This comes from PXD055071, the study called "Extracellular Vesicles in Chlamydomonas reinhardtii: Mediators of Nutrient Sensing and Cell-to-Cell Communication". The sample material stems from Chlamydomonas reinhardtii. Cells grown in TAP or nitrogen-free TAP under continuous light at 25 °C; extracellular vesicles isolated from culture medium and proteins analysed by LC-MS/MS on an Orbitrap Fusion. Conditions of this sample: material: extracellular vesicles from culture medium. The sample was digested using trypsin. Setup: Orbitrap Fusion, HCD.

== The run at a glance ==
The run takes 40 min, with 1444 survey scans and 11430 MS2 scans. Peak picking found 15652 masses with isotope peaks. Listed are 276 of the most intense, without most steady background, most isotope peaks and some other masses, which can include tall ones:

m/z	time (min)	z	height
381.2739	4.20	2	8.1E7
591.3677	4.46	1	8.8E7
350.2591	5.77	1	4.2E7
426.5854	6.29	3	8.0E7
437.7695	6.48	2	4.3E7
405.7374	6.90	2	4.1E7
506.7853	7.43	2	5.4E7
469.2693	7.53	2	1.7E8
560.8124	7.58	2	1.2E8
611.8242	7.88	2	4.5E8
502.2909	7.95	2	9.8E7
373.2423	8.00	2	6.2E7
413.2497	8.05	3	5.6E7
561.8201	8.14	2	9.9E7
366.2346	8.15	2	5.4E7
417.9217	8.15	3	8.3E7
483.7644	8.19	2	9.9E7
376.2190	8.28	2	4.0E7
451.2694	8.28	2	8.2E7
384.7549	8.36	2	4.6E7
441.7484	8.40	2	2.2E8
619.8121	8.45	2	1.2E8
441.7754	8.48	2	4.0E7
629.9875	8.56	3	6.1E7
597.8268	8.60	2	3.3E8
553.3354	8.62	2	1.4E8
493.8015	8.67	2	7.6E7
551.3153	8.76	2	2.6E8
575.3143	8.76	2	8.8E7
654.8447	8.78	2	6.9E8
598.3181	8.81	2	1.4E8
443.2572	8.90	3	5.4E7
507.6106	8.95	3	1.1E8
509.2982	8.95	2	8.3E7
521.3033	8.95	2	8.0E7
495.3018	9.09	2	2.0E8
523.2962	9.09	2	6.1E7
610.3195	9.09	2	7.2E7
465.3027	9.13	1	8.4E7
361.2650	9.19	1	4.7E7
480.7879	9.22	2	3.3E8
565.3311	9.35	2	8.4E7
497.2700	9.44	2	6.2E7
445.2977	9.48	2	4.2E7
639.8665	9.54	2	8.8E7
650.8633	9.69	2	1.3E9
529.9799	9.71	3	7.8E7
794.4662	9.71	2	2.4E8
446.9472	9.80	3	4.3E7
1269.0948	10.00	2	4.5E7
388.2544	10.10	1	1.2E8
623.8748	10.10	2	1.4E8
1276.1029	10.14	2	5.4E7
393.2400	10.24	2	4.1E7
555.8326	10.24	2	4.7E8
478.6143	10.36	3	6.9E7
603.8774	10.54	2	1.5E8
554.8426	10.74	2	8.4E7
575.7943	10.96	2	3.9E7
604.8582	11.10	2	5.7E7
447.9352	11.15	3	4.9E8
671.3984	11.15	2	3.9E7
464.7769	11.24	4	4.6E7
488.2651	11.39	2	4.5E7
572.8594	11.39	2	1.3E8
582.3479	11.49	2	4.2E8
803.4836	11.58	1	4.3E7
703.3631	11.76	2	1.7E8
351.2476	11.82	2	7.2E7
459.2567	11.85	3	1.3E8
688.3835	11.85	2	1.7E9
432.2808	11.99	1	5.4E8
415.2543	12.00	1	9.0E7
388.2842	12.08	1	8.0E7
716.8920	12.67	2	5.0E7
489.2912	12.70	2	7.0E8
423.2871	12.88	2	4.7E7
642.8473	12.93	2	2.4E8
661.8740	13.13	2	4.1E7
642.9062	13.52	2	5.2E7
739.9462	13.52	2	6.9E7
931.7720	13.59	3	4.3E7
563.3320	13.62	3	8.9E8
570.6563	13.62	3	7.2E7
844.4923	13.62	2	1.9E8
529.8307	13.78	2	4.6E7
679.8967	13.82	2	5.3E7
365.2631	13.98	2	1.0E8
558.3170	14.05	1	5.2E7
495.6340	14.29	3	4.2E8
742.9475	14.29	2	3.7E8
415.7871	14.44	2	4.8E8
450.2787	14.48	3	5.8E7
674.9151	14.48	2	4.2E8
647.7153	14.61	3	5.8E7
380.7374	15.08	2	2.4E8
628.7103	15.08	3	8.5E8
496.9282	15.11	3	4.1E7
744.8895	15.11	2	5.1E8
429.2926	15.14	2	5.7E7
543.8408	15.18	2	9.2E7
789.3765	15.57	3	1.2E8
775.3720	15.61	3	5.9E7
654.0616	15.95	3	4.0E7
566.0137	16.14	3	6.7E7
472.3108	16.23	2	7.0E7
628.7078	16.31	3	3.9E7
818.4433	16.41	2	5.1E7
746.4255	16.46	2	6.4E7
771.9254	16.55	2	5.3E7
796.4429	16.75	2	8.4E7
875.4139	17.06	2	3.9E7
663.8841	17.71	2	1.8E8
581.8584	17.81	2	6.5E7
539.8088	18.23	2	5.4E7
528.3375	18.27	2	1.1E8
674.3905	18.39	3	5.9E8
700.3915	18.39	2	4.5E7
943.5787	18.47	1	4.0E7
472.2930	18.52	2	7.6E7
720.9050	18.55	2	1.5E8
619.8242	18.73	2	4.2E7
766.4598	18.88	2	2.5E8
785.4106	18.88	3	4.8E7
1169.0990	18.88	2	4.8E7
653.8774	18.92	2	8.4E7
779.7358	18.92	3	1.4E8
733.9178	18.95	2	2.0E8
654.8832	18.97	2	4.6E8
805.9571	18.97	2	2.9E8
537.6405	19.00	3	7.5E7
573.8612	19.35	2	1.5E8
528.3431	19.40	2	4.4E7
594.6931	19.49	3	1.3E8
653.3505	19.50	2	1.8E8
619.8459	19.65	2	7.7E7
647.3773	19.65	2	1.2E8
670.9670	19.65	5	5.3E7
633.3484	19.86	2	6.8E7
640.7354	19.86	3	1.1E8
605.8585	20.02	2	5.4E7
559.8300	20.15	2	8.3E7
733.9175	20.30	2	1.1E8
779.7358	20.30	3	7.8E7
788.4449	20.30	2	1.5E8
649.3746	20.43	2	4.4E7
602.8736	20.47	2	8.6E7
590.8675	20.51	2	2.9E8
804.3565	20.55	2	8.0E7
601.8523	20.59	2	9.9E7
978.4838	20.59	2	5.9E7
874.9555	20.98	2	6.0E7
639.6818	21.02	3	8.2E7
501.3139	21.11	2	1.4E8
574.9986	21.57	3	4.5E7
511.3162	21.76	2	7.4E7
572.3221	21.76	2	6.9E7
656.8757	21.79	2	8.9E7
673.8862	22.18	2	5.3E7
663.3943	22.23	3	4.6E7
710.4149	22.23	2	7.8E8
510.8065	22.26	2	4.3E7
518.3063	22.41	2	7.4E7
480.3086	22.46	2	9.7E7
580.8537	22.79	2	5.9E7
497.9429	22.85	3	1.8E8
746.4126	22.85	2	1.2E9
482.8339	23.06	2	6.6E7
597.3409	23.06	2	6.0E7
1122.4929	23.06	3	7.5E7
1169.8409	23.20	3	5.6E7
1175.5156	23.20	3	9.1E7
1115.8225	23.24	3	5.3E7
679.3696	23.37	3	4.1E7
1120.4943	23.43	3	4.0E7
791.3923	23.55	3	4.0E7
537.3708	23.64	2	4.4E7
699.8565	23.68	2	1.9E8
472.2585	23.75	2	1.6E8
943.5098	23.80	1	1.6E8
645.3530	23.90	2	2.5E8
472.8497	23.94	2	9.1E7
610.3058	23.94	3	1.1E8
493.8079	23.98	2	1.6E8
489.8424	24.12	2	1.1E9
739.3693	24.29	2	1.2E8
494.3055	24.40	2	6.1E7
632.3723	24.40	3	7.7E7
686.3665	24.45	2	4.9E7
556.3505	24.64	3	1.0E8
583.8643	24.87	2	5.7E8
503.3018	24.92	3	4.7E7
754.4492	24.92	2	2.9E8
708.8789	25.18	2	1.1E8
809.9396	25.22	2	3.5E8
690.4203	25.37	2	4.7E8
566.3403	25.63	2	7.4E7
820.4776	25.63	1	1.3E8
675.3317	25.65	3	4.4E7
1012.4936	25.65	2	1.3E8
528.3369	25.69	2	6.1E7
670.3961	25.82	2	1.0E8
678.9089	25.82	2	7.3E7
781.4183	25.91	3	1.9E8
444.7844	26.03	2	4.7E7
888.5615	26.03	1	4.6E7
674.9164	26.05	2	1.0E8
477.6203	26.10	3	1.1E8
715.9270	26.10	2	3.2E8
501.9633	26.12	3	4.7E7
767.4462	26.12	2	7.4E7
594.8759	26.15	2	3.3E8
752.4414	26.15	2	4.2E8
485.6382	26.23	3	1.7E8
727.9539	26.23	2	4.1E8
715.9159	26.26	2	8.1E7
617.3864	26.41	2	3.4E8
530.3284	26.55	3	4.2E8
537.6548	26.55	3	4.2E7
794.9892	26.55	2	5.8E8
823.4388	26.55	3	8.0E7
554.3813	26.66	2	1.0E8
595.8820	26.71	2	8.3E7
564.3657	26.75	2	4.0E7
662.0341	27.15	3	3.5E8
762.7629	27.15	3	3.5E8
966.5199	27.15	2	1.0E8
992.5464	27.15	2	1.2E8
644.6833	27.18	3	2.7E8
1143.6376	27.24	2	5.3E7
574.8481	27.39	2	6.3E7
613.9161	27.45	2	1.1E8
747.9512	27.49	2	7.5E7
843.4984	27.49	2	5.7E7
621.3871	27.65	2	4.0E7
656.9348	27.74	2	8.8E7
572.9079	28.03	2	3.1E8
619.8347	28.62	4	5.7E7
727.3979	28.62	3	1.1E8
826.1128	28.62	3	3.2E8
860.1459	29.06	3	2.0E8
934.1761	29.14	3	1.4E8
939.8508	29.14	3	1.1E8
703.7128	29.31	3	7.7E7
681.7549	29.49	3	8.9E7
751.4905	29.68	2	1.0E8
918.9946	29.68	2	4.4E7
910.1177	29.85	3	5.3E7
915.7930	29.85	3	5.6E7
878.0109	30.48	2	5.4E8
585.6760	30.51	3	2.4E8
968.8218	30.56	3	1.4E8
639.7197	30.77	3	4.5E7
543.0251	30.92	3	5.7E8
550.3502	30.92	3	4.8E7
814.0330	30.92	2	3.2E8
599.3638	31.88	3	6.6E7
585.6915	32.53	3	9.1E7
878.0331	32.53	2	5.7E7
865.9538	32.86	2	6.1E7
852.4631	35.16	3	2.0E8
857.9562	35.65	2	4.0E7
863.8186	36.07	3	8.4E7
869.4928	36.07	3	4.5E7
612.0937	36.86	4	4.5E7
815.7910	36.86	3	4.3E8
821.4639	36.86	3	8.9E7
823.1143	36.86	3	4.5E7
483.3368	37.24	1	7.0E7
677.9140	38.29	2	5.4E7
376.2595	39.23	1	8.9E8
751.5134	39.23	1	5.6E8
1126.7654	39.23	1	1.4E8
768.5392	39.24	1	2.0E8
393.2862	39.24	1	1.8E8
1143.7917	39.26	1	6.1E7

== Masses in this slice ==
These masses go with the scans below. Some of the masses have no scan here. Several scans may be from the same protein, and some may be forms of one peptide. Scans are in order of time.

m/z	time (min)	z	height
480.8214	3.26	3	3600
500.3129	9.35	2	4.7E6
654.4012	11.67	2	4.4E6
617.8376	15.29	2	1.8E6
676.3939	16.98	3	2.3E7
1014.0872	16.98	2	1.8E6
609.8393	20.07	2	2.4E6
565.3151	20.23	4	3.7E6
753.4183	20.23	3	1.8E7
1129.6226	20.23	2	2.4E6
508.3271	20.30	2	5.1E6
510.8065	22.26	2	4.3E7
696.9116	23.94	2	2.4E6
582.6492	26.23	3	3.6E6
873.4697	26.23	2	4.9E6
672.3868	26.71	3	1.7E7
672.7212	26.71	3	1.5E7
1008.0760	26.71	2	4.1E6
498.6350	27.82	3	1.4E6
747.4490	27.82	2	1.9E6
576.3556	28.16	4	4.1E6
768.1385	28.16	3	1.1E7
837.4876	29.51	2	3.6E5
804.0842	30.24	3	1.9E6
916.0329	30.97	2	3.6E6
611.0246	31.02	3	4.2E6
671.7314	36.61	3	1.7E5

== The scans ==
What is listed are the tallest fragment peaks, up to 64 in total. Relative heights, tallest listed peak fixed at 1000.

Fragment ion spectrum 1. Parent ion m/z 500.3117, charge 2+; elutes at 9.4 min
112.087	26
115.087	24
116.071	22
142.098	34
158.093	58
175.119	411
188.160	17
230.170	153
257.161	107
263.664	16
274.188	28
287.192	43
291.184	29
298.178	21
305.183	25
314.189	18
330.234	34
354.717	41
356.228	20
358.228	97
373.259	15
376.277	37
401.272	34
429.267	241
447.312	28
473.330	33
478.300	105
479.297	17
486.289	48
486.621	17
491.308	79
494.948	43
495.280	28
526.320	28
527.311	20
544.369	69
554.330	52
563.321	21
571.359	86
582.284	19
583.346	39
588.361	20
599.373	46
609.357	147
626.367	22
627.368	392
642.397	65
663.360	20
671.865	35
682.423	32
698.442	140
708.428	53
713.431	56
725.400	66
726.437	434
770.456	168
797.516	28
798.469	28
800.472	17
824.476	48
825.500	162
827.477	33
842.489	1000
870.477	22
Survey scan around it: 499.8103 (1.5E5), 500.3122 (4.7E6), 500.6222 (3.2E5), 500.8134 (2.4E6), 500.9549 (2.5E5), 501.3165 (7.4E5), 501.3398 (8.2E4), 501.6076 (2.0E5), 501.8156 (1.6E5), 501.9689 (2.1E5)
Assigned peaks:
175.119,y1+ +R
274.188,y2+ +V
373.259,y3+ +V
571.359,y5+ +PT
642.397,y6+ +A
713.431,y7+ +A
287.192,b1+ +[TMT6plex]-G
358.228,b2+ +A
429.267,b3+ +A
526.320,b4+ +P
627.368,b5+ +T
726.437,b6+ +V
825.500,b7+ +V
158.093,y1-NH3+
257.161,y2-NH3+
356.228,y3-NH3+
554.330,y5-NH3+
609.357,b5-H2O+
708.428,b6-H2O+
330.234,a2+
401.272,a3+
599.373,a5+
698.442,a6+
491.308,precursor-H2O++
298.178,PTV internal
112.087,immonium R-NH3
230.170,tag ion
Leading candidate: [TMT6plex]-GAAPTVVR (0.99)
From: Mitochondrial substrate carrier protein (CHLRE_16g672650v5, A0A2K3CVN0)

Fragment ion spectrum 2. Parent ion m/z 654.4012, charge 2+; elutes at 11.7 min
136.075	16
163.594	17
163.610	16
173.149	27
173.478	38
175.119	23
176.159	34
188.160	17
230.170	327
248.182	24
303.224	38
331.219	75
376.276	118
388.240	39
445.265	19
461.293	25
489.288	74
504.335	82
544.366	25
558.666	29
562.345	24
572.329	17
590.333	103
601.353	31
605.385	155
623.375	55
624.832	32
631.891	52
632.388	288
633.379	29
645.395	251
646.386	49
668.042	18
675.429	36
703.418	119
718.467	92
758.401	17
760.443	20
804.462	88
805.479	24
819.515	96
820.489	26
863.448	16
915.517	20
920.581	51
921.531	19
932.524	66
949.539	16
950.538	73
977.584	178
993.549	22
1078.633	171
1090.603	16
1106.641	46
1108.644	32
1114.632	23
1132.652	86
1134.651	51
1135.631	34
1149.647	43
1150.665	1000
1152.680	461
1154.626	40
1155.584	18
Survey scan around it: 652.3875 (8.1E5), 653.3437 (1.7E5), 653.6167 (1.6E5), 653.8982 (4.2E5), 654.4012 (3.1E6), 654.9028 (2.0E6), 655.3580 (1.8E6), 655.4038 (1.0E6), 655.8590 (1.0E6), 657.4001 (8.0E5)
Assigned peaks:
376.276,y1+ +K[TMT6plex]
504.335,y2+ +Q
605.385,y3+ +T
718.467,y4+ +L
819.515,y5+ +T
977.584,y7+ +GT
331.219,b1+ +[TMT6plex]-T
388.240,b2+ +G
489.288,b3+ +T
590.333,b4+ +T
703.418,b5+ +L
804.462,b6+ +T
932.524,b7+ +Q
572.329,b4-H2O+
303.224,a1+
461.293,a3+
675.429,a5+
645.395,precursor-H2O++
230.170,tag ion
Leading candidate: [TMT6plex]-TGTTLTQK[TMT6plex] (0.99)
From: DNA-directed RNA polymerase subunit (rpoC1, A0A218N8D6)

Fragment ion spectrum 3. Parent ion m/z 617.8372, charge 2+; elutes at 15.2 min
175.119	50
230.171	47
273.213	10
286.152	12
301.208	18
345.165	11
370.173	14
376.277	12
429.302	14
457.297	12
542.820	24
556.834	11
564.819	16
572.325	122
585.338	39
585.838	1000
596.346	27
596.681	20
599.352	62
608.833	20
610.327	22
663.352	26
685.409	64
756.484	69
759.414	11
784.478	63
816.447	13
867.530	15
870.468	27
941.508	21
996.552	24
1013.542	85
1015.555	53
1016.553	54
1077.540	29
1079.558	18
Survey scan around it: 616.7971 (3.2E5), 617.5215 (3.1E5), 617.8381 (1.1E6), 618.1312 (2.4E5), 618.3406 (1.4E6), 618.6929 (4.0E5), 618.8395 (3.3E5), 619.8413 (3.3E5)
Assigned peaks:
175.119,y1+ +R
663.352,y5+
301.208,b1+ +[TMT6plex]-A
457.297,b3+ +GV
572.325,b4+ +D
685.409,b5+ +L
784.478,b6+ +V
286.152,y2-H2O+
599.352,y5-CH4SO+
870.468,y8-CH4SO+
996.552,b8-CH4SO+
273.213,a1+
429.302,a3+
756.484,a6+
585.838,precursor-CH4SO++
608.833,precursor-H2O++
230.171,tag ion
Leading candidate: [TMT6plex]-AGVDLVM[Oxidation]ER (0.99)
From: DnaJ-like protein (CHLRE_17g701500v5, A0A2K3CNY6)

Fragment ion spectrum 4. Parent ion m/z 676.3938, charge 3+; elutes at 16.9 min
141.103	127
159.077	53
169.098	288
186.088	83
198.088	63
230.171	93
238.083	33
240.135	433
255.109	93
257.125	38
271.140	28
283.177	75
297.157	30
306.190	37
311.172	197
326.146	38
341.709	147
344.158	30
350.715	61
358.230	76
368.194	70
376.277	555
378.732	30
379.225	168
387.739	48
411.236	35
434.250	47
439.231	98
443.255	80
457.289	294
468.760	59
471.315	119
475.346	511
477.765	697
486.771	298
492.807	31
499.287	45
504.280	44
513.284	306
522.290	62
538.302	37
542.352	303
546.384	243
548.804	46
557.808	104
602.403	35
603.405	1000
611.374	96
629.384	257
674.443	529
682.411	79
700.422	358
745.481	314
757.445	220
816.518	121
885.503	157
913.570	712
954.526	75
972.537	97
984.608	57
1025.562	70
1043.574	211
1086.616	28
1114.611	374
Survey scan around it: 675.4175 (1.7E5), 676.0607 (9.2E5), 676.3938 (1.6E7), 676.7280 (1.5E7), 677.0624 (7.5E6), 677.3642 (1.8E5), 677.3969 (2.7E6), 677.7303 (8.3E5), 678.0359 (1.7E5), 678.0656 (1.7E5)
Assigned peaks:
376.277,y1+ +K[TMT6plex]
475.346,y2+ +V
546.384,y3+ +A
603.405,y4+ +G
674.443,y5+ +A
745.481,y6+ +A
816.518,y7+ +A
913.570,y8+ +P
457.289,y8++
984.608,y9+ +A
492.807,y9++
358.230,b1+ +[TMT6plex]-Q
471.315,b2+ +L
542.352,b3+ +A
629.384,b4+ +S
700.422,b5+ +A
757.445,b6+ +G
885.503,b7+ +Q
972.537,b8+ +S
1043.574,b9+ +A
1114.611,b10+ +A
611.374,b4-H2O+
682.411,b5-H2O+
954.526,b8-H2O+
1025.562,b9-H2O+
1086.616,a10+
141.103,AP-CO internal
159.077,AS internal
169.098,AP internal
186.088,GQ internal
240.135,AAP internal
257.125,AGQ internal
271.140,AAAG internal
311.172,AAPA internal
344.158,SAGQ internal
368.194,PAAAG internal
439.231,PAAAGA internal
230.171,tag ion
Leading candidate: [TMT6plex]-QLASAGQSAAPAAAGAVK[TMT6plex] (0.99)
From: Mitochondrial cardiolipin hydrolase (CHLREDRAFT_190403, A8IW99)

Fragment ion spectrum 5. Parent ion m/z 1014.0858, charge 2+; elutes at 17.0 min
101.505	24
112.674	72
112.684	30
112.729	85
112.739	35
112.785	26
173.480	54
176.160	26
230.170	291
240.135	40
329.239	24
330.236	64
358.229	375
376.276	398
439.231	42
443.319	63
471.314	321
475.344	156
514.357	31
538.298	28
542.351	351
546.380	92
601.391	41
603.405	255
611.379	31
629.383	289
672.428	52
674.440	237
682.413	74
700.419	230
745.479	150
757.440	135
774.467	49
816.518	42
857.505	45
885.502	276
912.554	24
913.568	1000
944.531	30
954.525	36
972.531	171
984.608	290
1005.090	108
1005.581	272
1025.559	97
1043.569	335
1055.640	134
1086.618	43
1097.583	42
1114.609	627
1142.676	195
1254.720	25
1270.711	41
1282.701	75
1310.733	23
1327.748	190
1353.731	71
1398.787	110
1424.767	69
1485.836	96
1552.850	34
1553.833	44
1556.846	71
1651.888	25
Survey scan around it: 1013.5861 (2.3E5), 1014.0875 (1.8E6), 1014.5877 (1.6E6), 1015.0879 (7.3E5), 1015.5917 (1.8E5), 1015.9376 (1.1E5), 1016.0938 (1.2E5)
Same neutral mass as scan 4, at another charge and at about the same time. Shared peaks include scan 4's y2+, y3+, y4+, y5+, y6+, y7+, y8+ and y9+.
Assigned peaks:
376.276,y1+ +K[TMT6plex]
475.344,y2+ +V
546.380,y3+ +A
603.405,y4+ +G
674.440,y5+ +A
745.479,y6+ +A
816.518,y7+ +A
913.568,y8+ +P
984.608,y9+ +A
1055.640,y10+ +A
1142.676,y11+ +S
1327.748,y13+ +GQ
1398.787,y14+ +A
1485.836,y15+ +S
1556.846,y16+ +A
358.229,b1+ +[TMT6plex]-Q
471.314,b2+ +L
542.351,b3+ +A
629.383,b4+ +S
700.419,b5+ +A
757.440,b6+ +G
885.502,b7+ +Q
972.531,b8+ +S
1043.569,b9+ +A
1114.609,b10+ +A
1282.701,b12+ +PA
1353.731,b13+ +A
1424.767,b14+ +A
1552.850,b16+ +GA
1651.888,b17+ +V
1310.733,y13-NH3+
611.379,b4-H2O+
682.413,b5-H2O+
954.525,b8-H2O+
1025.559,b9-H2O+
1097.583,b10-NH3+
330.236,a1+
443.319,a2+
514.357,a3+
601.391,a4+
672.428,a5+
857.505,a7+
944.531,a8+
1086.618,a10+
1005.090,precursor-H2O++
1005.581,precursor-NH3++
240.135,AAP internal
439.231,PAAAGA internal
230.170,tag ion
Leading candidate: [TMT6plex]-QLASAGQSAAPAAAGAVK[TMT6plex] (0.99)
From: Mitochondrial cardiolipin hydrolase (CHLREDRAFT_190403, A8IW99)

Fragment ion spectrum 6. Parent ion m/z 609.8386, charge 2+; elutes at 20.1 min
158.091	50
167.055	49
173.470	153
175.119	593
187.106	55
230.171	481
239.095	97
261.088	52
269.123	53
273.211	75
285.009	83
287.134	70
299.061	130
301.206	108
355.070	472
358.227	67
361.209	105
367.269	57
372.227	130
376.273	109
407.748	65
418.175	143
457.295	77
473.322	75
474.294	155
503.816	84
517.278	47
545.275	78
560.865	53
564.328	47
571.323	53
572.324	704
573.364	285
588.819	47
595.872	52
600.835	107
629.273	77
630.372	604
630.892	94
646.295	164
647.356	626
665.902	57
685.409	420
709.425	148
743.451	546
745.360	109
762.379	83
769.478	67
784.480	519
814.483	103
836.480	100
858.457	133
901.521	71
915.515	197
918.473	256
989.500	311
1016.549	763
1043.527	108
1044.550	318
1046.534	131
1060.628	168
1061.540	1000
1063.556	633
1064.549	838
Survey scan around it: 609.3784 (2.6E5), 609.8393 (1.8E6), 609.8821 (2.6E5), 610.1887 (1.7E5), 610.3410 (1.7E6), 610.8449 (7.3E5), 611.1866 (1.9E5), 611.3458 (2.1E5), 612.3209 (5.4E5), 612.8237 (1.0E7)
Compared with scan 3, the neutral mass is about 16.00 Da lighter. Recurring here: that scan's b1+, b3+, b4+, b5+, b6+ and y1+. Shifted by that mass: that scan's y5+ to 647.356.
Assigned peaks:
175.119,y1+ +R
647.356,y5+
762.379,y6+ +D
918.473,y8+ +GV
301.206,b1+ +[TMT6plex]-A
358.227,b2+ +G
457.295,b3+ +V
572.324,b4+ +D
685.409,b5+ +L
784.480,b6+ +V
915.515,b7+ +M
1044.550,b8+ +E
158.091,y1-NH3+
287.134,y2-NH3+
418.175,y3-NH3+
745.360,y6-NH3+
273.211,a1+
600.835,precursor-H2O++
230.171,tag ion
Leading candidate: [TMT6plex]-AGVDLVMER (0.99)
From: DnaJ-like protein (CHLRE_17g701500v5, A0A2K3CNY6)

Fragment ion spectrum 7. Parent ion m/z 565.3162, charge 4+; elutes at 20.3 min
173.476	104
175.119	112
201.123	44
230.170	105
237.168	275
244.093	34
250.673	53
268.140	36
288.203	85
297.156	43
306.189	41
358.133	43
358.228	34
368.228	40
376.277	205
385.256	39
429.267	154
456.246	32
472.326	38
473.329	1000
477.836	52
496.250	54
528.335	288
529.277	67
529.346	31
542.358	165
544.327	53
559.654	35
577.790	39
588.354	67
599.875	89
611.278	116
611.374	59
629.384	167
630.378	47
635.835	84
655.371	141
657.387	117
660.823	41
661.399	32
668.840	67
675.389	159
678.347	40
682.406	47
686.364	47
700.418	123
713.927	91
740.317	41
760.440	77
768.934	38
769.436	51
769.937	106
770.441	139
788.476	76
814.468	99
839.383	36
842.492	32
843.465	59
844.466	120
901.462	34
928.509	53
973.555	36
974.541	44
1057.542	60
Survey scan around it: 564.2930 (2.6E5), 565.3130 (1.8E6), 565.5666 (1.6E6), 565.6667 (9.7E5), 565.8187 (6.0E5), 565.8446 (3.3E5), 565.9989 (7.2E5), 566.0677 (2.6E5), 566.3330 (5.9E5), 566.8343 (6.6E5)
Assigned peaks:
376.277,y1+ +K[TMT6plex]
473.329,y2+ +P
237.168,y2++
588.354,y3+ +D
675.389,y4+ +S
788.476,y5+ +L
544.327,y8++ +VTV
358.228,b1+ +[TMT6plex]-Q
429.267,b2+ +A
528.335,b3+ +V
629.384,b4+ +T
700.418,b5+ +A
814.468,b6+ +N
928.509,b7+ +N
1057.542,b8+ +E
657.387,y4-H2O+
611.374,b4-H2O+
682.406,b5-H2O+
201.123,VT internal
244.093,NE internal
358.133,NNE internal
230.170,tag ion
Leading candidate: [TMT6plex]-QAVTANNENVTVLSDPK[TMT6plex] (0.99)
From: Mitochondrial cardiolipin hydrolase (CHLREDRAFT_190403, A8IW99)

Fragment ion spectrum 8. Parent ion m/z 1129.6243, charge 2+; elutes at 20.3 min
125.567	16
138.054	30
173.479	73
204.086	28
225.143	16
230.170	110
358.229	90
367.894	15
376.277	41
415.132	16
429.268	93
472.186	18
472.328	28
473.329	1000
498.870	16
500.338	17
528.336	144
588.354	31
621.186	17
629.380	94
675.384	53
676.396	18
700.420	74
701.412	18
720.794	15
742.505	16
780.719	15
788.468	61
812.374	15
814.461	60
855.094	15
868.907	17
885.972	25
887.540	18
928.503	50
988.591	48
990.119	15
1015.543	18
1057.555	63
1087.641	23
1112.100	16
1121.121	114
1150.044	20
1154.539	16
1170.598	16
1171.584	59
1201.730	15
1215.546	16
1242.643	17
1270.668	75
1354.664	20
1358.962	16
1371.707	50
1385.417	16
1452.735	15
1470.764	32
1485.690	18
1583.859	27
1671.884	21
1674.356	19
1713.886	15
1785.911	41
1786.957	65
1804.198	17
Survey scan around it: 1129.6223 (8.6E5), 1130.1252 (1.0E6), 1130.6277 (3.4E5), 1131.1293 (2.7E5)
The same neutral mass as scan 7, at another charge and at about the same time. Shared peaks include that scan's b6+, b7+, b8+, y1+, y2+, y3+, y4+ and y5+.
Assigned peaks:
376.277,y1+ +K[TMT6plex]
473.329,y2+ +P
588.354,y3+ +D
675.384,y4+ +S
788.468,y5+ +L
887.540,y6+ +V
988.591,y7+ +T
1087.641,y8+ +V
358.229,b1+ +[TMT6plex]-Q
429.268,b2+ +A
528.336,b3+ +V
629.380,b4+ +T
700.420,b5+ +A
814.461,b6+ +N
928.503,b7+ +N
1057.555,b8+ +E
1171.584,b9+ +N
1270.668,b10+ +V
1371.707,b11+ +T
1470.764,b12+ +V
1583.859,b13+ +L
1785.911,b15+ +SD
1713.886,y14-NH3+
1354.664,b11-NH3+
500.338,a3+
1121.121,precursor-NH3++
230.170,tag ion
Leading candidate: [TMT6plex]-QAVTANNENVTVLSDPK[TMT6plex] (0.99)
From: Mitochondrial cardiolipin hydrolase (CHLREDRAFT_190403, A8IW99)

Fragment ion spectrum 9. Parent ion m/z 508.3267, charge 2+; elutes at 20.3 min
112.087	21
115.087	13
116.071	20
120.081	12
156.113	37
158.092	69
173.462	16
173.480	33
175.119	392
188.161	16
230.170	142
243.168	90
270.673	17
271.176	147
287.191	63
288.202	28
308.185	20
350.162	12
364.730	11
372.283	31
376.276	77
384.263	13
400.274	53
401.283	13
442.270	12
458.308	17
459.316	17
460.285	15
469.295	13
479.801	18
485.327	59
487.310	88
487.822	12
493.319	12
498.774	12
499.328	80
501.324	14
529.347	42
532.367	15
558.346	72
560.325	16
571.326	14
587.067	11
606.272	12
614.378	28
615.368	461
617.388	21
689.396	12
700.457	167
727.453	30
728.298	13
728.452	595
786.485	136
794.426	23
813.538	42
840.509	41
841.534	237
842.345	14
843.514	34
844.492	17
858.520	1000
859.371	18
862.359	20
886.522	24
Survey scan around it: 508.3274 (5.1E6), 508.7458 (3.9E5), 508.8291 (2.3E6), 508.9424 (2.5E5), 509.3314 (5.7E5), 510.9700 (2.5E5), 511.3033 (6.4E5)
Assigned peaks:
175.119,y1+ +R
288.202,y2+ +L
401.283,y3+ +L
458.308,y4+ +G
529.347,y5+ +A
287.191,b1+ +[TMT6plex]-G
400.274,b2+ +L
487.310,b3+ +S
558.346,b4+ +A
615.368,b5+ +G
728.452,b6+ +L
841.534,b7+ +L
158.092,y1-NH3+
271.176,y2-NH3+
384.263,y3-NH3+
469.295,b3-H2O+
372.283,a2+
459.316,a3+
700.457,a6+
813.538,a7+
499.328,precursor-H2O++
112.087,immonium R-NH3
230.170,tag ion
Leading candidate: [TMT6plex]-GLSAGLLR (0.99)
From: Mitochondrial substrate carrier protein (CHLRE_16g672650v5, A0A2K3CVN0)

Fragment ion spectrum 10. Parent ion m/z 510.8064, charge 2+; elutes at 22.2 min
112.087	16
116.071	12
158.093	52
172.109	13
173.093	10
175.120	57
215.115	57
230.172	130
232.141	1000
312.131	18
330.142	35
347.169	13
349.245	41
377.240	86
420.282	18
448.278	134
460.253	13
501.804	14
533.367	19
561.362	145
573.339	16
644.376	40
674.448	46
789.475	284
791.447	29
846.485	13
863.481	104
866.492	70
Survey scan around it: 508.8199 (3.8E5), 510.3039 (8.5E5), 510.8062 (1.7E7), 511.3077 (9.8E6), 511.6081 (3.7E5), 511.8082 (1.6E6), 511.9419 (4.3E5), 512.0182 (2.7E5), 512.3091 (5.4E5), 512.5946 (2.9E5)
Assigned peaks:
175.120,y1+ +R
232.141,y2+ +G
347.169,y3+ +D
460.253,y4+ +I
573.339,y5+ +I
644.376,y6+ +A
377.240,b1+ +[TMT6plex]-F
448.278,b2+ +A
561.362,b3+ +I
674.448,b4+ +I
789.475,b5+ +D
158.093,y1-NH3+
215.115,y2-NH3+
330.142,y3-NH3+
349.245,a1+
420.282,a2+
533.367,a3+
501.804,precursor-H2O++
112.087,immonium R-NH3
230.172,tag ion
Leading candidate: [TMT6plex]-FAIIDGR (0.99)
From: Mitochondrial cardiolipin hydrolase (CHLREDRAFT_190403, A8IW99)

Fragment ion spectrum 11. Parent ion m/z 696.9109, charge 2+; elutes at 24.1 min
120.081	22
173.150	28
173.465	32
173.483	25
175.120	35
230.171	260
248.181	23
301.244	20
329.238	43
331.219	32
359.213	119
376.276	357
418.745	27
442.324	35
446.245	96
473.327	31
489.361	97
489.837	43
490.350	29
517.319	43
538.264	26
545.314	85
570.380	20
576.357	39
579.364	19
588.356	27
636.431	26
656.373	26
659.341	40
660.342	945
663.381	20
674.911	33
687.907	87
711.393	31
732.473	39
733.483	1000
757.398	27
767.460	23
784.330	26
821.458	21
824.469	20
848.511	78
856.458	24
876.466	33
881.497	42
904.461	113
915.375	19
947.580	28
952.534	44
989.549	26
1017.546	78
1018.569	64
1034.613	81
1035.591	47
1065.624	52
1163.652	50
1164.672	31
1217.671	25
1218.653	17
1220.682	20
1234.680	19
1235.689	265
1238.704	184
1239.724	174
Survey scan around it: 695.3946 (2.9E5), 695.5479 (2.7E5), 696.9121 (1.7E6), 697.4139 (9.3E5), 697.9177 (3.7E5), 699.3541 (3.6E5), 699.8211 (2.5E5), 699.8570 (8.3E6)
Assigned peaks:
376.276,y1+ +K[TMT6plex]
489.361,y2+ +I
636.431,y3+ +F
733.483,y4+ +P
848.511,y5+ +D
947.580,y6+ +V
1034.613,y7+ +S
359.213,b1+ +[TMT6plex]-E
446.245,b2+ +S
545.314,b3+ +V
660.342,b4+ +D
757.398,b5+ +P
904.461,b6+ +F
1017.546,b7+ +I
331.219,a1+
517.319,a3+
876.466,a6+
989.549,a7+
687.907,precursor-H2O++
120.081,immonium F
230.171,tag ion
Leading candidate: [TMT6plex]-ESVDPFIK[TMT6plex] (0.99)
From: Uncharacterized protein (CHLRE_02g095146v5, A8JEG6)

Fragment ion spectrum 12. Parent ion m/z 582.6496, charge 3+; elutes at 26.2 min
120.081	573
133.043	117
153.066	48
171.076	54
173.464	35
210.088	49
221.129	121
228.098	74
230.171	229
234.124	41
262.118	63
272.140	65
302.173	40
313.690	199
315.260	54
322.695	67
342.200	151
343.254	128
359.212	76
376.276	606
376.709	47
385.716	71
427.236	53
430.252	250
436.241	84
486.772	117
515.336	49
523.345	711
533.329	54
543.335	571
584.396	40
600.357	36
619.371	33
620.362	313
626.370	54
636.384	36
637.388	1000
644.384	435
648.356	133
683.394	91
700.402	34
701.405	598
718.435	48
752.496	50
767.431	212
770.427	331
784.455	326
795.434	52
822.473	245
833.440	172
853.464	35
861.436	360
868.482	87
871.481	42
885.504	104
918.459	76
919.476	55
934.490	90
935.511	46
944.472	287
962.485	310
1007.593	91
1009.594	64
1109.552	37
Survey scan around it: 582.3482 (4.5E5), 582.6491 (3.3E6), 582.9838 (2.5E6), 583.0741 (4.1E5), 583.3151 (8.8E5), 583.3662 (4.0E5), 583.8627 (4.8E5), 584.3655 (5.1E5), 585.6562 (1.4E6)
Assigned peaks:
376.276,y1+ +K[TMT6plex]
523.345,y2+ +F
637.388,y3+ +N
784.455,y4+ +F
885.504,y5+ +T
359.212,b1+ +[TMT6plex]-E
430.252,b2+ +A
543.335,b3+ +L
644.384,b4+ +T
701.405,b5+ +G
861.436,b6+ +C[Carbamidomethyl]
962.485,b7+ +T
1109.552,b8+ +F
620.362,y3-NH3+
767.431,y4-NH3+
868.482,y5-NH3+
626.370,b4-H2O+
683.394,b5-H2O+
944.472,b7-H2O+
515.336,a3+
833.440,a6+
934.490,a7+
234.124,FN-CO internal
262.118,FN internal
120.081,immonium F
133.043,immonium C(cam)
230.171,tag ion
Leading candidate: [TMT6plex]-EALTGC[Carbamidomethyl]TFNFK[TMT6plex] (0.99)
From: DnaJ-like protein (CHLRE_17g701500v5, A0A2K3CNY6)

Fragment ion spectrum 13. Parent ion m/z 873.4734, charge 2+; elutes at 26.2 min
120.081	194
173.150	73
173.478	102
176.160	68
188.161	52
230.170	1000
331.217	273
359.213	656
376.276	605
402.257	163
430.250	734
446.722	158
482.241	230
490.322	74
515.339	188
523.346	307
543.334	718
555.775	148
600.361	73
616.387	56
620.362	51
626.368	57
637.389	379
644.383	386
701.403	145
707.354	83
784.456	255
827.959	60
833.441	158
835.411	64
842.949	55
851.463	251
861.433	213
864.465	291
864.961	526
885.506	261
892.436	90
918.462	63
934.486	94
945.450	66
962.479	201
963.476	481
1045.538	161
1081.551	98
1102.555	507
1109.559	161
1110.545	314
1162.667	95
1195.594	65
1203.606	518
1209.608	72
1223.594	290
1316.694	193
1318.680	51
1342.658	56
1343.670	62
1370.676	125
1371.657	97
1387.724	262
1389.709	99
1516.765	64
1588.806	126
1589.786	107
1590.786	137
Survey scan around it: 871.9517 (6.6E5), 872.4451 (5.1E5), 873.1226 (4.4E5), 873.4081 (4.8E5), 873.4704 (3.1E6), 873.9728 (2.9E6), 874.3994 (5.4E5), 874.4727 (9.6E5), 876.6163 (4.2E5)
Same neutral mass as scan 12, at another charge and at about the same time. Shared peaks include scan 12's b6+, b7+, b8+, y1+, y2+, y3+, y4+ and y5+.
Assigned peaks:
376.276,y1+ +K[TMT6plex]
523.346,y2+ +F
637.389,y3+ +N
784.456,y4+ +F
885.506,y5+ +T
1045.538,y6+ +C[Carbamidomethyl]
1102.555,y7+ +G
1203.606,y8+ +T
1316.694,y9+ +L
1387.724,y10+ +A
359.213,b1+ +[TMT6plex]-E
430.250,b2+ +A
543.334,b3+ +L
644.383,b4+ +T
701.403,b5+ +G
861.433,b6+ +C[Carbamidomethyl]
962.479,b7+ +T
1109.559,b8+ +F
1223.594,b9+ +N
1370.676,b10+ +F
620.362,y3-NH3+
626.368,b4-H2O+
331.217,a1+
402.257,a2+
515.339,a3+
616.387,a4+
833.441,a6+
934.486,a7+
1081.551,a8+
1195.594,a9+
864.465,precursor-H2O++
864.961,precursor-NH3++
120.081,immonium F
230.170,tag ion
Leading candidate: [TMT6plex]-EALTGC[Carbamidomethyl]TFNFK[TMT6plex] (0.99)
From: DnaJ-like protein (CHLRE_17g701500v5, A0A2K3CNY6)

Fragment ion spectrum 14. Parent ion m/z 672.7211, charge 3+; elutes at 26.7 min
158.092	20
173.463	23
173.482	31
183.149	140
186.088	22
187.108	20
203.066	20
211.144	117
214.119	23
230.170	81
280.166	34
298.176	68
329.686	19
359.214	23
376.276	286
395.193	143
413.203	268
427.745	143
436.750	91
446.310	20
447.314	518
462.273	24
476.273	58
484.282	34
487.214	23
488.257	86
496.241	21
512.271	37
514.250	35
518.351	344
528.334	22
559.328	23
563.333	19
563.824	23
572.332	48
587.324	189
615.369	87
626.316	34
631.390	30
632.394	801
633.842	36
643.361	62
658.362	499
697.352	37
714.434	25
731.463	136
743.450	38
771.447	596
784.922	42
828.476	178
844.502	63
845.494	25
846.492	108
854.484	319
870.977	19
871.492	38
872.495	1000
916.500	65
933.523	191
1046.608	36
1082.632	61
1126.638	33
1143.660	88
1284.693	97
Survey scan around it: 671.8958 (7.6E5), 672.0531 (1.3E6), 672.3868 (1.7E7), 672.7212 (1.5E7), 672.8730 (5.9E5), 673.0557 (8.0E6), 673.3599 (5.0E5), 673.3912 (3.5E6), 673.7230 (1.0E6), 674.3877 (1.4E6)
Assigned peaks:
376.276,y1+ +K[TMT6plex]
447.314,y2+ +A
518.351,y3+ +A
632.394,y4+ +N
731.463,y5+ +V
846.492,y6+ +D
933.523,y7+ +S
1046.608,y8+ +L
1143.660,y9+ +P
572.332,y9++
359.214,b1+ +[TMT6plex]-E
488.257,b2+ +E
587.324,b3+ +V
658.362,b4+ +A
771.447,b5+ +L
872.495,b6+ +T
1082.632,b8+ +PL
1284.693,b10+ +SD
615.369,y4-NH3+
714.434,y5-NH3+
828.476,y6-H2O+
916.500,y7-NH3+
1126.638,y9-NH3+
563.333,y9-H2O++
563.824,y9-NH3++
854.484,b6-H2O+
559.328,a3+
743.450,a5+
844.502,a6+
158.092,NA-CO internal
183.149,PL-CO internal
186.088,NA internal
203.066,SD internal
211.144,PL internal
214.119,VN internal
280.166,PLS-H2O internal
298.176,PLS internal
413.203,PLSD internal
512.271,PLSDV internal
626.316,PLSDVN internal
230.170,tag ion
Leading candidate: [TMT6plex]-EEVALTPLSDVNAAK[TMT6plex] with an M+1 precursor (0.99)
From: Mitochondrial cardiolipin hydrolase (CHLREDRAFT_190403, A8IW99)

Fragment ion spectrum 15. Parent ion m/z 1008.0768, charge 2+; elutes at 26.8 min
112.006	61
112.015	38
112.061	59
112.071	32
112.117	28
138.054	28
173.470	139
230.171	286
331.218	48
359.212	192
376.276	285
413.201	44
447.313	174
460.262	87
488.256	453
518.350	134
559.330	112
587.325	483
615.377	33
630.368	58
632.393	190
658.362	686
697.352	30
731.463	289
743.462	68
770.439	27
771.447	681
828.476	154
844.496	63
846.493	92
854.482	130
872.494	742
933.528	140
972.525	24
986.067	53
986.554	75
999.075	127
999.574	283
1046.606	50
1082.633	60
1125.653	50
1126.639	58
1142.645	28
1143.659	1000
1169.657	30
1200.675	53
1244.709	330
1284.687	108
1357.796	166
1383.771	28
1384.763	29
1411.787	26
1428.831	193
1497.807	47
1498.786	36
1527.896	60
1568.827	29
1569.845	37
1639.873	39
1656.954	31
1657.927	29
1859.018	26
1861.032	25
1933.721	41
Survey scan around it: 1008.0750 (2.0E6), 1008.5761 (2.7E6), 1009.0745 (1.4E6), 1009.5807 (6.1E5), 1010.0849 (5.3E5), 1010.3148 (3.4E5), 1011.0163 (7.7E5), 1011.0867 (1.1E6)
Assigned peaks:
376.276,y1+ +K[TMT6plex]
447.313,y2+ +A
518.350,y3+ +A
632.393,y4+ +N
731.463,y5+ +V
846.493,y6+ +D
933.528,y7+ +S
1046.606,y8+ +L
1143.659,y9+ +P
1244.709,y10+ +T
1357.796,y11+ +L
1428.831,y12+ +A
1527.896,y13+ +V
1656.954,y14+ +E
359.212,b1+ +[TMT6plex]-E
488.256,b2+ +E
587.325,b3+ +V
658.362,b4+ +A
771.447,b5+ +L
872.494,b6+ +T
1082.633,b8+ +PL
1169.657,b9+ +S
1284.687,b10+ +D
1383.771,b11+ +V
1497.807,b12+ +N
1568.827,b13+ +A
1639.873,b14+ +A
828.476,y6-H2O+
1125.653,y9-H2O+
1126.639,y9-NH3+
1411.787,y12-NH3+
854.482,b6-H2O+
331.218,a1+
460.262,a2+
559.330,a3+
630.368,a4+
844.496,a6+
999.075,precursor-H2O++
999.574,precursor-NH3++
413.201,PLSD internal
230.171,tag ion
1384.763,b11+ iso1
Leading candidate: [TMT6plex]-EEVALTPLSDVNAAK[TMT6plex] (0.99)
From: Mitochondrial cardiolipin hydrolase (CHLREDRAFT_190403, A8IW99)

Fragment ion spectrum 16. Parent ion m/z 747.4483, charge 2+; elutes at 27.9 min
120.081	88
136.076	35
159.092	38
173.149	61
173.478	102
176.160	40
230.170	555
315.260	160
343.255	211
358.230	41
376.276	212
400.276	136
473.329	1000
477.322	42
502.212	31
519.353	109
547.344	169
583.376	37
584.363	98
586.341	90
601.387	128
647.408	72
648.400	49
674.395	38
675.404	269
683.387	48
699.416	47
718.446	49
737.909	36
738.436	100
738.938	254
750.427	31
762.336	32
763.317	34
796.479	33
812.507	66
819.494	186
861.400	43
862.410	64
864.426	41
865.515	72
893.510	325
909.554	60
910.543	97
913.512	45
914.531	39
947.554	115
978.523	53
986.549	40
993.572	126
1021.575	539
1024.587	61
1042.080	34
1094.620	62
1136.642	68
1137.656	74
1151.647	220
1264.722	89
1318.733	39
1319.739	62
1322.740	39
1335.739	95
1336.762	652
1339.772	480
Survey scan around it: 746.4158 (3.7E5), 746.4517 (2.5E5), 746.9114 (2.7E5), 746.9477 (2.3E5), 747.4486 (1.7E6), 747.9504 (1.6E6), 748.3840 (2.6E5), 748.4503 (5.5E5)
Assigned peaks:
376.276,y1+ +K[TMT6plex]
473.329,y2+ +P
601.387,y3+ +Q
819.494,y5+ +AF
947.554,y6+ +Q
1094.620,y7+ +F
1151.647,y8+ +G
343.255,b1+ +[TMT6plex]-L
400.276,b2+ +G
547.344,b3+ +F
675.404,b4+ +Q
893.510,b6+ +AF
1021.575,b7+ +Q
583.376,y3-H2O+
584.363,y3-NH3+
315.260,a1+
519.353,a3+
647.408,a4+
865.515,a6+
993.572,a7+
738.436,precursor-H2O++
738.938,precursor-NH3++
120.081,immonium F
230.170,tag ion
Leading candidate: [TMT6plex]-LGFQAFQPK[TMT6plex] (0.99)
From: DNA-directed RNA polymerase subunit (rpoC1, A0A218N8D6)
Likely also present: [TMT6plex]-QLDLLGYSK[TMT6plex], charge 2, m/z 747.95; its peaks: b3+ 586.341, y5+ 796.479, b5+ 812.507, y7+ 1024.587

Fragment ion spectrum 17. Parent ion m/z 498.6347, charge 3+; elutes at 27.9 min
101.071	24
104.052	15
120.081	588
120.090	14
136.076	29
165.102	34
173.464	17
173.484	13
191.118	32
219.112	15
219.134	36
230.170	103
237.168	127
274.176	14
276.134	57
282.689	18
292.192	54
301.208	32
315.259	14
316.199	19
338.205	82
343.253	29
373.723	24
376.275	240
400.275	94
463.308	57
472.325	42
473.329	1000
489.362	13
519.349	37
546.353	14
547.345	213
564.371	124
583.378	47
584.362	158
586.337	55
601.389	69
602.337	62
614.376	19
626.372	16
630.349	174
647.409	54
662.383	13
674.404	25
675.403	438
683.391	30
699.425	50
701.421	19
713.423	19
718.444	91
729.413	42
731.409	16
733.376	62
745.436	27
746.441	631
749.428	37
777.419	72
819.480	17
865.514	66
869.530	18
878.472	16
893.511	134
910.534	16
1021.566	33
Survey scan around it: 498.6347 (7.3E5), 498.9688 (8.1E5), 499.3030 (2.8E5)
The same neutral mass as scan 16, at another charge and at about the same time. Shared peaks include that scan's b2+, b3+, b4+, b6+, b7+, y1+, y2+ and y3+.
Assigned peaks:
376.275,y1+ +K[TMT6plex]
473.329,y2+ +P
237.168,y2++
601.389,y3+ +Q
343.253,b1+ +[TMT6plex]-L
400.275,b2+ +G
547.345,b3+ +F
675.403,b4+ +Q
746.441,b5+ +A
893.511,b6+ +F
1021.566,b7+ +Q
583.378,y3-H2O+
584.362,y3-NH3+
729.413,b5-NH3+
315.259,a1+
519.349,a3+
647.409,a4+
718.444,a5+
865.514,a6+
191.118,AF-CO internal
219.112,AF internal
276.134,FQ internal
101.071,immonium Q
120.081,immonium F
230.170,tag ion
Leading candidate: [TMT6plex]-LGFQAFQPK[TMT6plex] (0.99)
From: DNA-directed RNA polymerase subunit (rpoC1, A0A218N8D6)
Likely also present: [TMT6plex]-QLDLLGYSK[TMT6plex], charge 3, m/z 498.97; its peaks: y2+ 463.308, b3+ 586.337, y3+ 626.372, y4+ 683.391, b4+ 699.425, b6+ 869.530

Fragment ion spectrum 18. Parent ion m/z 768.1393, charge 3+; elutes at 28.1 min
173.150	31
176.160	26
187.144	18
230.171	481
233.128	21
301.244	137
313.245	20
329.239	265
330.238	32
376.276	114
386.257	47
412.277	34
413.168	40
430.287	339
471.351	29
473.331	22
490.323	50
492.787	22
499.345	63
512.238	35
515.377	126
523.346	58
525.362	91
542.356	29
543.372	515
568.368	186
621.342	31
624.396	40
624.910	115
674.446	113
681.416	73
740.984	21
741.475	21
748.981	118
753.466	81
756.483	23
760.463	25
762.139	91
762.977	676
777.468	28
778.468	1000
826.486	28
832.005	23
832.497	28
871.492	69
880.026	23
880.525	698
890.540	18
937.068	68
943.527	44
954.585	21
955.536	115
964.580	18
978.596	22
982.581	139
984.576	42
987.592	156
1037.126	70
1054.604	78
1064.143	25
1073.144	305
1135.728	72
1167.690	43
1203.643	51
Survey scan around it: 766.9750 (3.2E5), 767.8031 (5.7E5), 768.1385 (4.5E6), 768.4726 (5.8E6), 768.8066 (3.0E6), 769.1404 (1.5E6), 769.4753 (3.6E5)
Assigned peaks:
376.276,y1+ +K[TMT6plex]
523.346,y2+ +F
624.396,y3+ +T
681.416,y4+ +G
778.468,y5+ +P
1135.728,y6+ +K[TMT6plex]
568.368,y6++
624.910,y7++ +I
674.446,y8++ +V
832.005,y11++ +EGE
880.525,y12++ +P
937.068,y13++ +I
987.592,y14++ +T
329.239,b1+ +[TMT6plex]-V
430.287,b2+ +T
543.372,b3+ +I
826.486,b6+ +PEG
955.536,b7+ +E
1054.604,b8+ +V
1167.690,b9+ +I
762.977,b10++ +K[TMT6plex]
890.540,b13++ +PGT
760.463,y5-H2O+
978.596,y14-H2O++
412.277,b2-H2O+
525.362,b3-H2O+
301.244,a1+
515.377,a3+
762.139,precursor-H2O+++
413.168,PEGE internal
471.351,IK[TMT6plex] internal
512.238,PEGEV internal
230.171,tag ion
Leading candidate: [TMT6plex]-VTIPEGEVIK[TMT6plex]PGTFK[TMT6plex] (0.99)
From: DnaJ-like protein (CHLRE_17g701500v5, A0A2K3CNY6)

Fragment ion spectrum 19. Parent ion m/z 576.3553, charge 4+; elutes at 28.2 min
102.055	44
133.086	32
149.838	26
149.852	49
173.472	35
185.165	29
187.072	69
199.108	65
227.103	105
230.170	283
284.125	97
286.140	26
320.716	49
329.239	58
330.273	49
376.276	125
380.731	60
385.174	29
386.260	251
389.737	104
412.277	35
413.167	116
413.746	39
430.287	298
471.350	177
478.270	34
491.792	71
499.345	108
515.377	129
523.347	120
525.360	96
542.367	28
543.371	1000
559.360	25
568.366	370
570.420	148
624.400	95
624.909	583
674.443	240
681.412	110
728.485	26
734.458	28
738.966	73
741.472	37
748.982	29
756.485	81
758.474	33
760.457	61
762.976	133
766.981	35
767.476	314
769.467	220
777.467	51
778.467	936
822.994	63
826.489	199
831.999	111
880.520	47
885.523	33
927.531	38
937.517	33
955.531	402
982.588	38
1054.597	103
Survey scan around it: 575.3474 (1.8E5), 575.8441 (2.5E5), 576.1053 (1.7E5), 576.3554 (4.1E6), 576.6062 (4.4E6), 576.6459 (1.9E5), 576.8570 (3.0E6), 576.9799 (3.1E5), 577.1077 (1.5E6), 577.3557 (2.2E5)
Same neutral mass as scan 18, in a different charge state and at about the same time. Recurring here: scan 18's y2+, y4+, y5+, y6++, y7++, y8++, y11++ and y12++.
Assigned peaks:
376.276,y1+ +K[TMT6plex]
523.347,y2+ +F
681.412,y4+ +GT
778.467,y5+ +P
389.737,y5++
568.366,y6++ +K[TMT6plex]
624.909,y7++ +I
674.443,y8++ +V
738.966,y9++ +E
767.476,y10++ +G
831.999,y11++ +E
880.520,y12++ +P
329.239,b1+ +[TMT6plex]-V
430.287,b2+ +T
543.371,b3+ +I
769.467,b5+ +PE
826.489,b6+ +G
955.531,b7+ +E
1054.597,b8+ +V
762.976,b10++ +IK[TMT6plex]
760.457,y5-H2O+
380.731,y5-H2O++
559.360,y6-H2O++
758.474,y10-H2O++
822.994,y11-H2O++
412.277,b2-H2O+
525.360,b3-H2O+
937.517,b7-H2O+
515.377,a3+
741.472,a5+
927.531,a7+
187.072,EG internal
199.108,PE-CO internal
227.103,PE internal
284.125,PEG internal
286.140,GEV internal
413.167,PEGE internal
471.350,IK[TMT6plex] internal
570.420,VIK[TMT6plex] internal
102.055,immonium E
230.170,tag ion
Leading candidate: [TMT6plex]-VTIPEGEVIK[TMT6plex]PGTFK[TMT6plex] (0.99)
From: DnaJ-like protein (CHLRE_17g701500v5, A0A2K3CNY6)

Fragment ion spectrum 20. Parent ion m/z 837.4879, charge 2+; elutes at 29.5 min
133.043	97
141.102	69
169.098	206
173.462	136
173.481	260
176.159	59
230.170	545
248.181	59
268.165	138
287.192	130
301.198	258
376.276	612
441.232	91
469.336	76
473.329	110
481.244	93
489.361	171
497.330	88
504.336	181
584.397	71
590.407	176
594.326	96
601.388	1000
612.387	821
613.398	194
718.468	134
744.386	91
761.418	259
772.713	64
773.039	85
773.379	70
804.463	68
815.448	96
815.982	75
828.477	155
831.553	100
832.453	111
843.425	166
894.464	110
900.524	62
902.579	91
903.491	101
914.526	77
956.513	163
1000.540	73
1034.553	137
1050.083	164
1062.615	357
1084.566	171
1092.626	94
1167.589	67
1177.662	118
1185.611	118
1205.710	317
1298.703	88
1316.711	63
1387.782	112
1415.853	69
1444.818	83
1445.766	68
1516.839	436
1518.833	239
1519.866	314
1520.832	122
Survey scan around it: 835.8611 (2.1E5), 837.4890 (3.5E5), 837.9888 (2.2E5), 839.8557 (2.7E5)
Assigned peaks:
376.276,y1+ +K[TMT6plex]
489.361,y2+ +L
590.407,y3+ +T
718.468,y4+ +Q
831.553,y5+ +L
902.579,y6+ +A
1062.615,y7+ +C[Carbamidomethyl]
1387.782,y10+ +PID
287.192,b1+ +[TMT6plex]-G
497.330,b3+ +PI
843.425,b6+ +DC[Carbamidomethyl]A
956.513,b7+ +L
1084.566,b8+ +Q
1185.611,b9+ +T
1298.703,b10+ +L
469.336,a3+
828.477,precursor-H2O++
133.043,immonium C(cam)
230.170,tag ion
Leading candidate: [TMT6plex]-GPIDC[Carbamidomethyl]ALQTLK[TMT6plex] (0.99)
From: Mitochondrial substrate carrier protein (CHLRE_16g672650v5, A0A2K3CVN0)

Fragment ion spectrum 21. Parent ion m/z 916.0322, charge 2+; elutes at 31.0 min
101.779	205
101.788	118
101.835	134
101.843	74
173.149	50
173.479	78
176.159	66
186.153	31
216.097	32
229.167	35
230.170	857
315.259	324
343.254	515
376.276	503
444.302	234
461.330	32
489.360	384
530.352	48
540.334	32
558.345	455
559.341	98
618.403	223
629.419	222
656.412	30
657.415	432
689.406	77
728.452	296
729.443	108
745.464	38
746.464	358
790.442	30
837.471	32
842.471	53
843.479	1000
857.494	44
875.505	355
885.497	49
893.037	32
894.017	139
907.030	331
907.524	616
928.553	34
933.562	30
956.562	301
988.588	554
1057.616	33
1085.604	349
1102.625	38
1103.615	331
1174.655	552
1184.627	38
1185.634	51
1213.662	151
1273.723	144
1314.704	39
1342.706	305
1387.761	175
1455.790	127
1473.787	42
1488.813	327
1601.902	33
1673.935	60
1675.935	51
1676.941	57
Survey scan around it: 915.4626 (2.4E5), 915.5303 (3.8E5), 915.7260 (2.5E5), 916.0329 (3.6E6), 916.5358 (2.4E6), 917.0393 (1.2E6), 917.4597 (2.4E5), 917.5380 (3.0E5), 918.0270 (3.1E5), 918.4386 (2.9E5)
Assigned peaks:
376.276,y1+ +K[TMT6plex]
489.360,y2+ +L
618.403,y3+ +E
746.464,y4+ +Q
875.505,y5+ +E
988.588,y6+ +I
1103.615,y7+ +D
1174.655,y8+ +A
1273.723,y9+ +V
1387.761,y10+ +N
1488.813,y11+ +T
343.254,b1+ +[TMT6plex]-I
444.302,b2+ +T
558.345,b3+ +N
657.415,b4+ +V
728.452,b5+ +A
843.479,b6+ +D
956.562,b7+ +I
1085.604,b8+ +E
1213.662,b9+ +Q
1342.706,b10+ +E
1455.790,b11+ +L
857.494,y5-H2O+
540.334,b3-H2O+
315.259,a1+
530.352,a3+
629.419,a4+
1057.616,a8+
1314.704,a10+
907.030,precursor-H2O++
907.524,precursor-NH3++
216.097,TN internal
230.170,tag ion
Leading candidate: [TMT6plex]-ITNVADIEQELK[TMT6plex] (0.99)
From: DnaJ-like protein (CHLRE_17g701500v5, A0A2K3CNY6)

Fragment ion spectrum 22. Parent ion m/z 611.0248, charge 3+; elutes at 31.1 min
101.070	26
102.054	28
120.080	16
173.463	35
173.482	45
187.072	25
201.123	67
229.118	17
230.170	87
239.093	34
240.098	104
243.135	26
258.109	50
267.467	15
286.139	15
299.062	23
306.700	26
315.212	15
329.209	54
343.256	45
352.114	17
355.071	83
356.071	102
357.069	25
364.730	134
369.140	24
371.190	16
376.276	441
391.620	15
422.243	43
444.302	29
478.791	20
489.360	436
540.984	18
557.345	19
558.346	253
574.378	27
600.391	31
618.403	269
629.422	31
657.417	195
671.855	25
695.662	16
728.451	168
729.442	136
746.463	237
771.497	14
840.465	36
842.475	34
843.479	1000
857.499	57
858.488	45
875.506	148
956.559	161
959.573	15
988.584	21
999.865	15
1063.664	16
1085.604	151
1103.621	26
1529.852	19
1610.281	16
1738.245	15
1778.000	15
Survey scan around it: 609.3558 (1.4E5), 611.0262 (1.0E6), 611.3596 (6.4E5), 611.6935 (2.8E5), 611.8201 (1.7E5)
Same neutral mass as scan 21, at another charge and at about the same time. Recurring here: that scan's b8+, y1+, y2+, y3+, y4+, y5+, y6+ and y7+.
Assigned peaks:
376.276,y1+ +K[TMT6plex]
489.360,y2+ +L
618.403,y3+ +E
746.463,y4+ +Q
875.506,y5+ +E
988.584,y6+ +I
1103.621,y7+ +D
343.256,b1+ +[TMT6plex]-I
444.302,b2+ +T
558.346,b3+ +N
657.417,b4+ +V
728.451,b5+ +A
843.479,b6+ +D
956.559,b7+ +I
1085.604,b8+ +E
600.391,y3-H2O+
729.442,y4-NH3+
364.730,y4-H2O++
857.499,y5-H2O+
629.422,a4+
187.072,AD internal
201.123,DI-CO internal
229.118,DI internal
240.098,EQ-H2O internal
243.135,IE internal
258.109,EQ internal
286.139,VAD internal
101.070,immonium Q
102.054,immonium E
230.170,tag ion
Leading candidate: [TMT6plex]-ITNVADIEQELK[TMT6plex] (0.99)
From: DnaJ-like protein (CHLRE_17g701500v5, A0A2K3CNY6)

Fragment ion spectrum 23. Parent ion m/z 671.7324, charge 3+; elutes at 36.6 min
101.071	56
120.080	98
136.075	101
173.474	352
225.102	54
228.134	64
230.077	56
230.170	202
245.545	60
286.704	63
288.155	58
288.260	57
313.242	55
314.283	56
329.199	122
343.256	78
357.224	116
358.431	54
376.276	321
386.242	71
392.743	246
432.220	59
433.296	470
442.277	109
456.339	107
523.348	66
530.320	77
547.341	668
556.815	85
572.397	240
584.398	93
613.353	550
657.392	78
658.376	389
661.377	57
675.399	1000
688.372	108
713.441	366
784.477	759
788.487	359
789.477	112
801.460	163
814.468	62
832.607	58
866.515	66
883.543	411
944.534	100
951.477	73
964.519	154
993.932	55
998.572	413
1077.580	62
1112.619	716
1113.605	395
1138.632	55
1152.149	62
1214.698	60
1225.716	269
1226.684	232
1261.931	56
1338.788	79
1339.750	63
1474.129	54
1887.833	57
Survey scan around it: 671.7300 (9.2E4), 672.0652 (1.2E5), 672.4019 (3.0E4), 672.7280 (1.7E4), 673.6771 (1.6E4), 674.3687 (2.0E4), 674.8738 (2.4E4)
Assigned peaks:
376.276,y1+ +K[TMT6plex]
433.296,y2+ +G
547.341,y3+ +N
675.399,y4+ +Q
788.487,y5+ +I
343.256,b1+ +[TMT6plex]-L
456.339,b2+ +L
584.398,b3+ +Q
713.441,b4+ +E
784.477,b5+ +A
883.543,b6+ +V
998.572,b7+ +D
1112.619,b8+ +N
1338.788,b10+ +LI
530.320,y3-NH3+
657.392,y4-H2O+
658.376,y4-NH3+
1113.605,y8-NH3+
556.815,y8-H2O++
866.515,b6-NH3+
228.134,NL internal
230.077,DN internal
101.071,immonium Q
230.170,tag ion
Leading candidate: [TMT6plex]-LLQEAVDNLIQNGK[TMT6plex] (0.99)
From: DNA-directed RNA polymerase subunit (rpoC1, A0A218N8D6)

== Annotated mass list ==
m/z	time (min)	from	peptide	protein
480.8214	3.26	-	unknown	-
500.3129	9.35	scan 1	[TMT6plex]-GAAPTVVR	Mitochondrial substrate carrier protein (A0A2K3CVN0)
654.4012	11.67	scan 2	[TMT6plex]-TGTTLTQK[TMT6plex]	rpoC1
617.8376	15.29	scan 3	[TMT6plex]-AGVDLVM[Oxidation]ER	DnaJ-like protein (A0A2K3CNY6)
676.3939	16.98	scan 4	[TMT6plex]-QLASAGQSAAPAAAGAVK[TMT6plex]	CHLREDRAFT_190403
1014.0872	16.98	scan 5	[TMT6plex]-QLASAGQSAAPAAAGAVK[TMT6plex]	CHLREDRAFT_190403
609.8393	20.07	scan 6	[TMT6plex]-AGVDLVMER	DnaJ-like protein (A0A2K3CNY6)
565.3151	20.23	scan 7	[TMT6plex]-QAVTANNENVTVLSDPK[TMT6plex]	CHLREDRAFT_190403
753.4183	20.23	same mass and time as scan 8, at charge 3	[TMT6plex]-QAVTANNENVTVLSDPK[TMT6plex]	CHLREDRAFT_190403
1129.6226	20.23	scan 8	[TMT6plex]-QAVTANNENVTVLSDPK[TMT6plex]	CHLREDRAFT_190403
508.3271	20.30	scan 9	[TMT6plex]-GLSAGLLR	Mitochondrial substrate carrier protein (A0A2K3CVN0)
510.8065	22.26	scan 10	[TMT6plex]-FAIIDGR	CHLREDRAFT_190403
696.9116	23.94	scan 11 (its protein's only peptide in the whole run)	[TMT6plex]-ESVDPFIK[TMT6plex]	Uncharacterized protein (A8JEG6) (rests on one peptide)
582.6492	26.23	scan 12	[TMT6plex]-EALTGC[Carbamidomethyl]TFNFK[TMT6plex]	DnaJ-like protein (A0A2K3CNY6)
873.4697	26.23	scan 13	[TMT6plex]-EALTGC[Carbamidomethyl]TFNFK[TMT6plex]	DnaJ-like protein (A0A2K3CNY6)
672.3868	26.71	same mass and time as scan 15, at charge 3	[TMT6plex]-EEVALTPLSDVNAAK[TMT6plex]	CHLREDRAFT_190403
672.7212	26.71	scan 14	[TMT6plex]-EEVALTPLSDVNAAK[TMT6plex] with an M+1 precursor	CHLREDRAFT_190403
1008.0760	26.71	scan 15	[TMT6plex]-EEVALTPLSDVNAAK[TMT6plex]	CHLREDRAFT_190403
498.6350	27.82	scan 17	[TMT6plex]-LGFQAFQPK[TMT6plex]	rpoC1
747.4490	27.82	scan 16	[TMT6plex]-LGFQAFQPK[TMT6plex]	rpoC1
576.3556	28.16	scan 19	[TMT6plex]-VTIPEGEVIK[TMT6plex]PGTFK[TMT6plex]	DnaJ-like protein (A0A2K3CNY6)
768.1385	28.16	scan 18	[TMT6plex]-VTIPEGEVIK[TMT6plex]PGTFK[TMT6plex]	DnaJ-like protein (A0A2K3CNY6)
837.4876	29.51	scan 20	[TMT6plex]-GPIDC[Carbamidomethyl]ALQTLK[TMT6plex]	Mitochondrial substrate carrier protein (A0A2K3CVN0)
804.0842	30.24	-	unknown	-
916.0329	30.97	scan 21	[TMT6plex]-ITNVADIEQELK[TMT6plex]	DnaJ-like protein (A0A2K3CNY6)
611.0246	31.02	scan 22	[TMT6plex]-ITNVADIEQELK[TMT6plex]	DnaJ-like protein (A0A2K3CNY6)
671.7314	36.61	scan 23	[TMT6plex]-LLQEAVDNLIQNGK[TMT6plex]	rpoC1

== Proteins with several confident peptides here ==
- Scans 1, 9 and 20: 3 peptides of Mitochondrial substrate carrier protein (CHLRE_16g672650v5, A0A2K3CVN0). These scans cover residues 44-51, 145-152 and 224-234 of its 275 residues.
- Scans 2, 16, 17 and 23: 3 peptides of DNA-directed RNA polymerase subunit (rpoC1, A0A218N8D6). These scans cover residues 163-170, 1488-1501 and 1623-1631 of its 1932 residues.
- Scans 3, 6, 12, 13, 18, 19, 21 and 22: 4 peptides of DnaJ-like protein (CHLRE_17g701500v5, A0A2K3CNY6). These scans cover residues 293-301, 307-317, 326-340 and 406-417 of its 450 residues.
- Scans 4, 5, 7, 8, 10, 14 and 15: 4 peptides of Mitochondrial cardiolipin hydrolase (CHLREDRAFT_190403, A8IW99). These scans cover residues 8-22, 37-54, 172-178 and 190-206 of its 223 residues.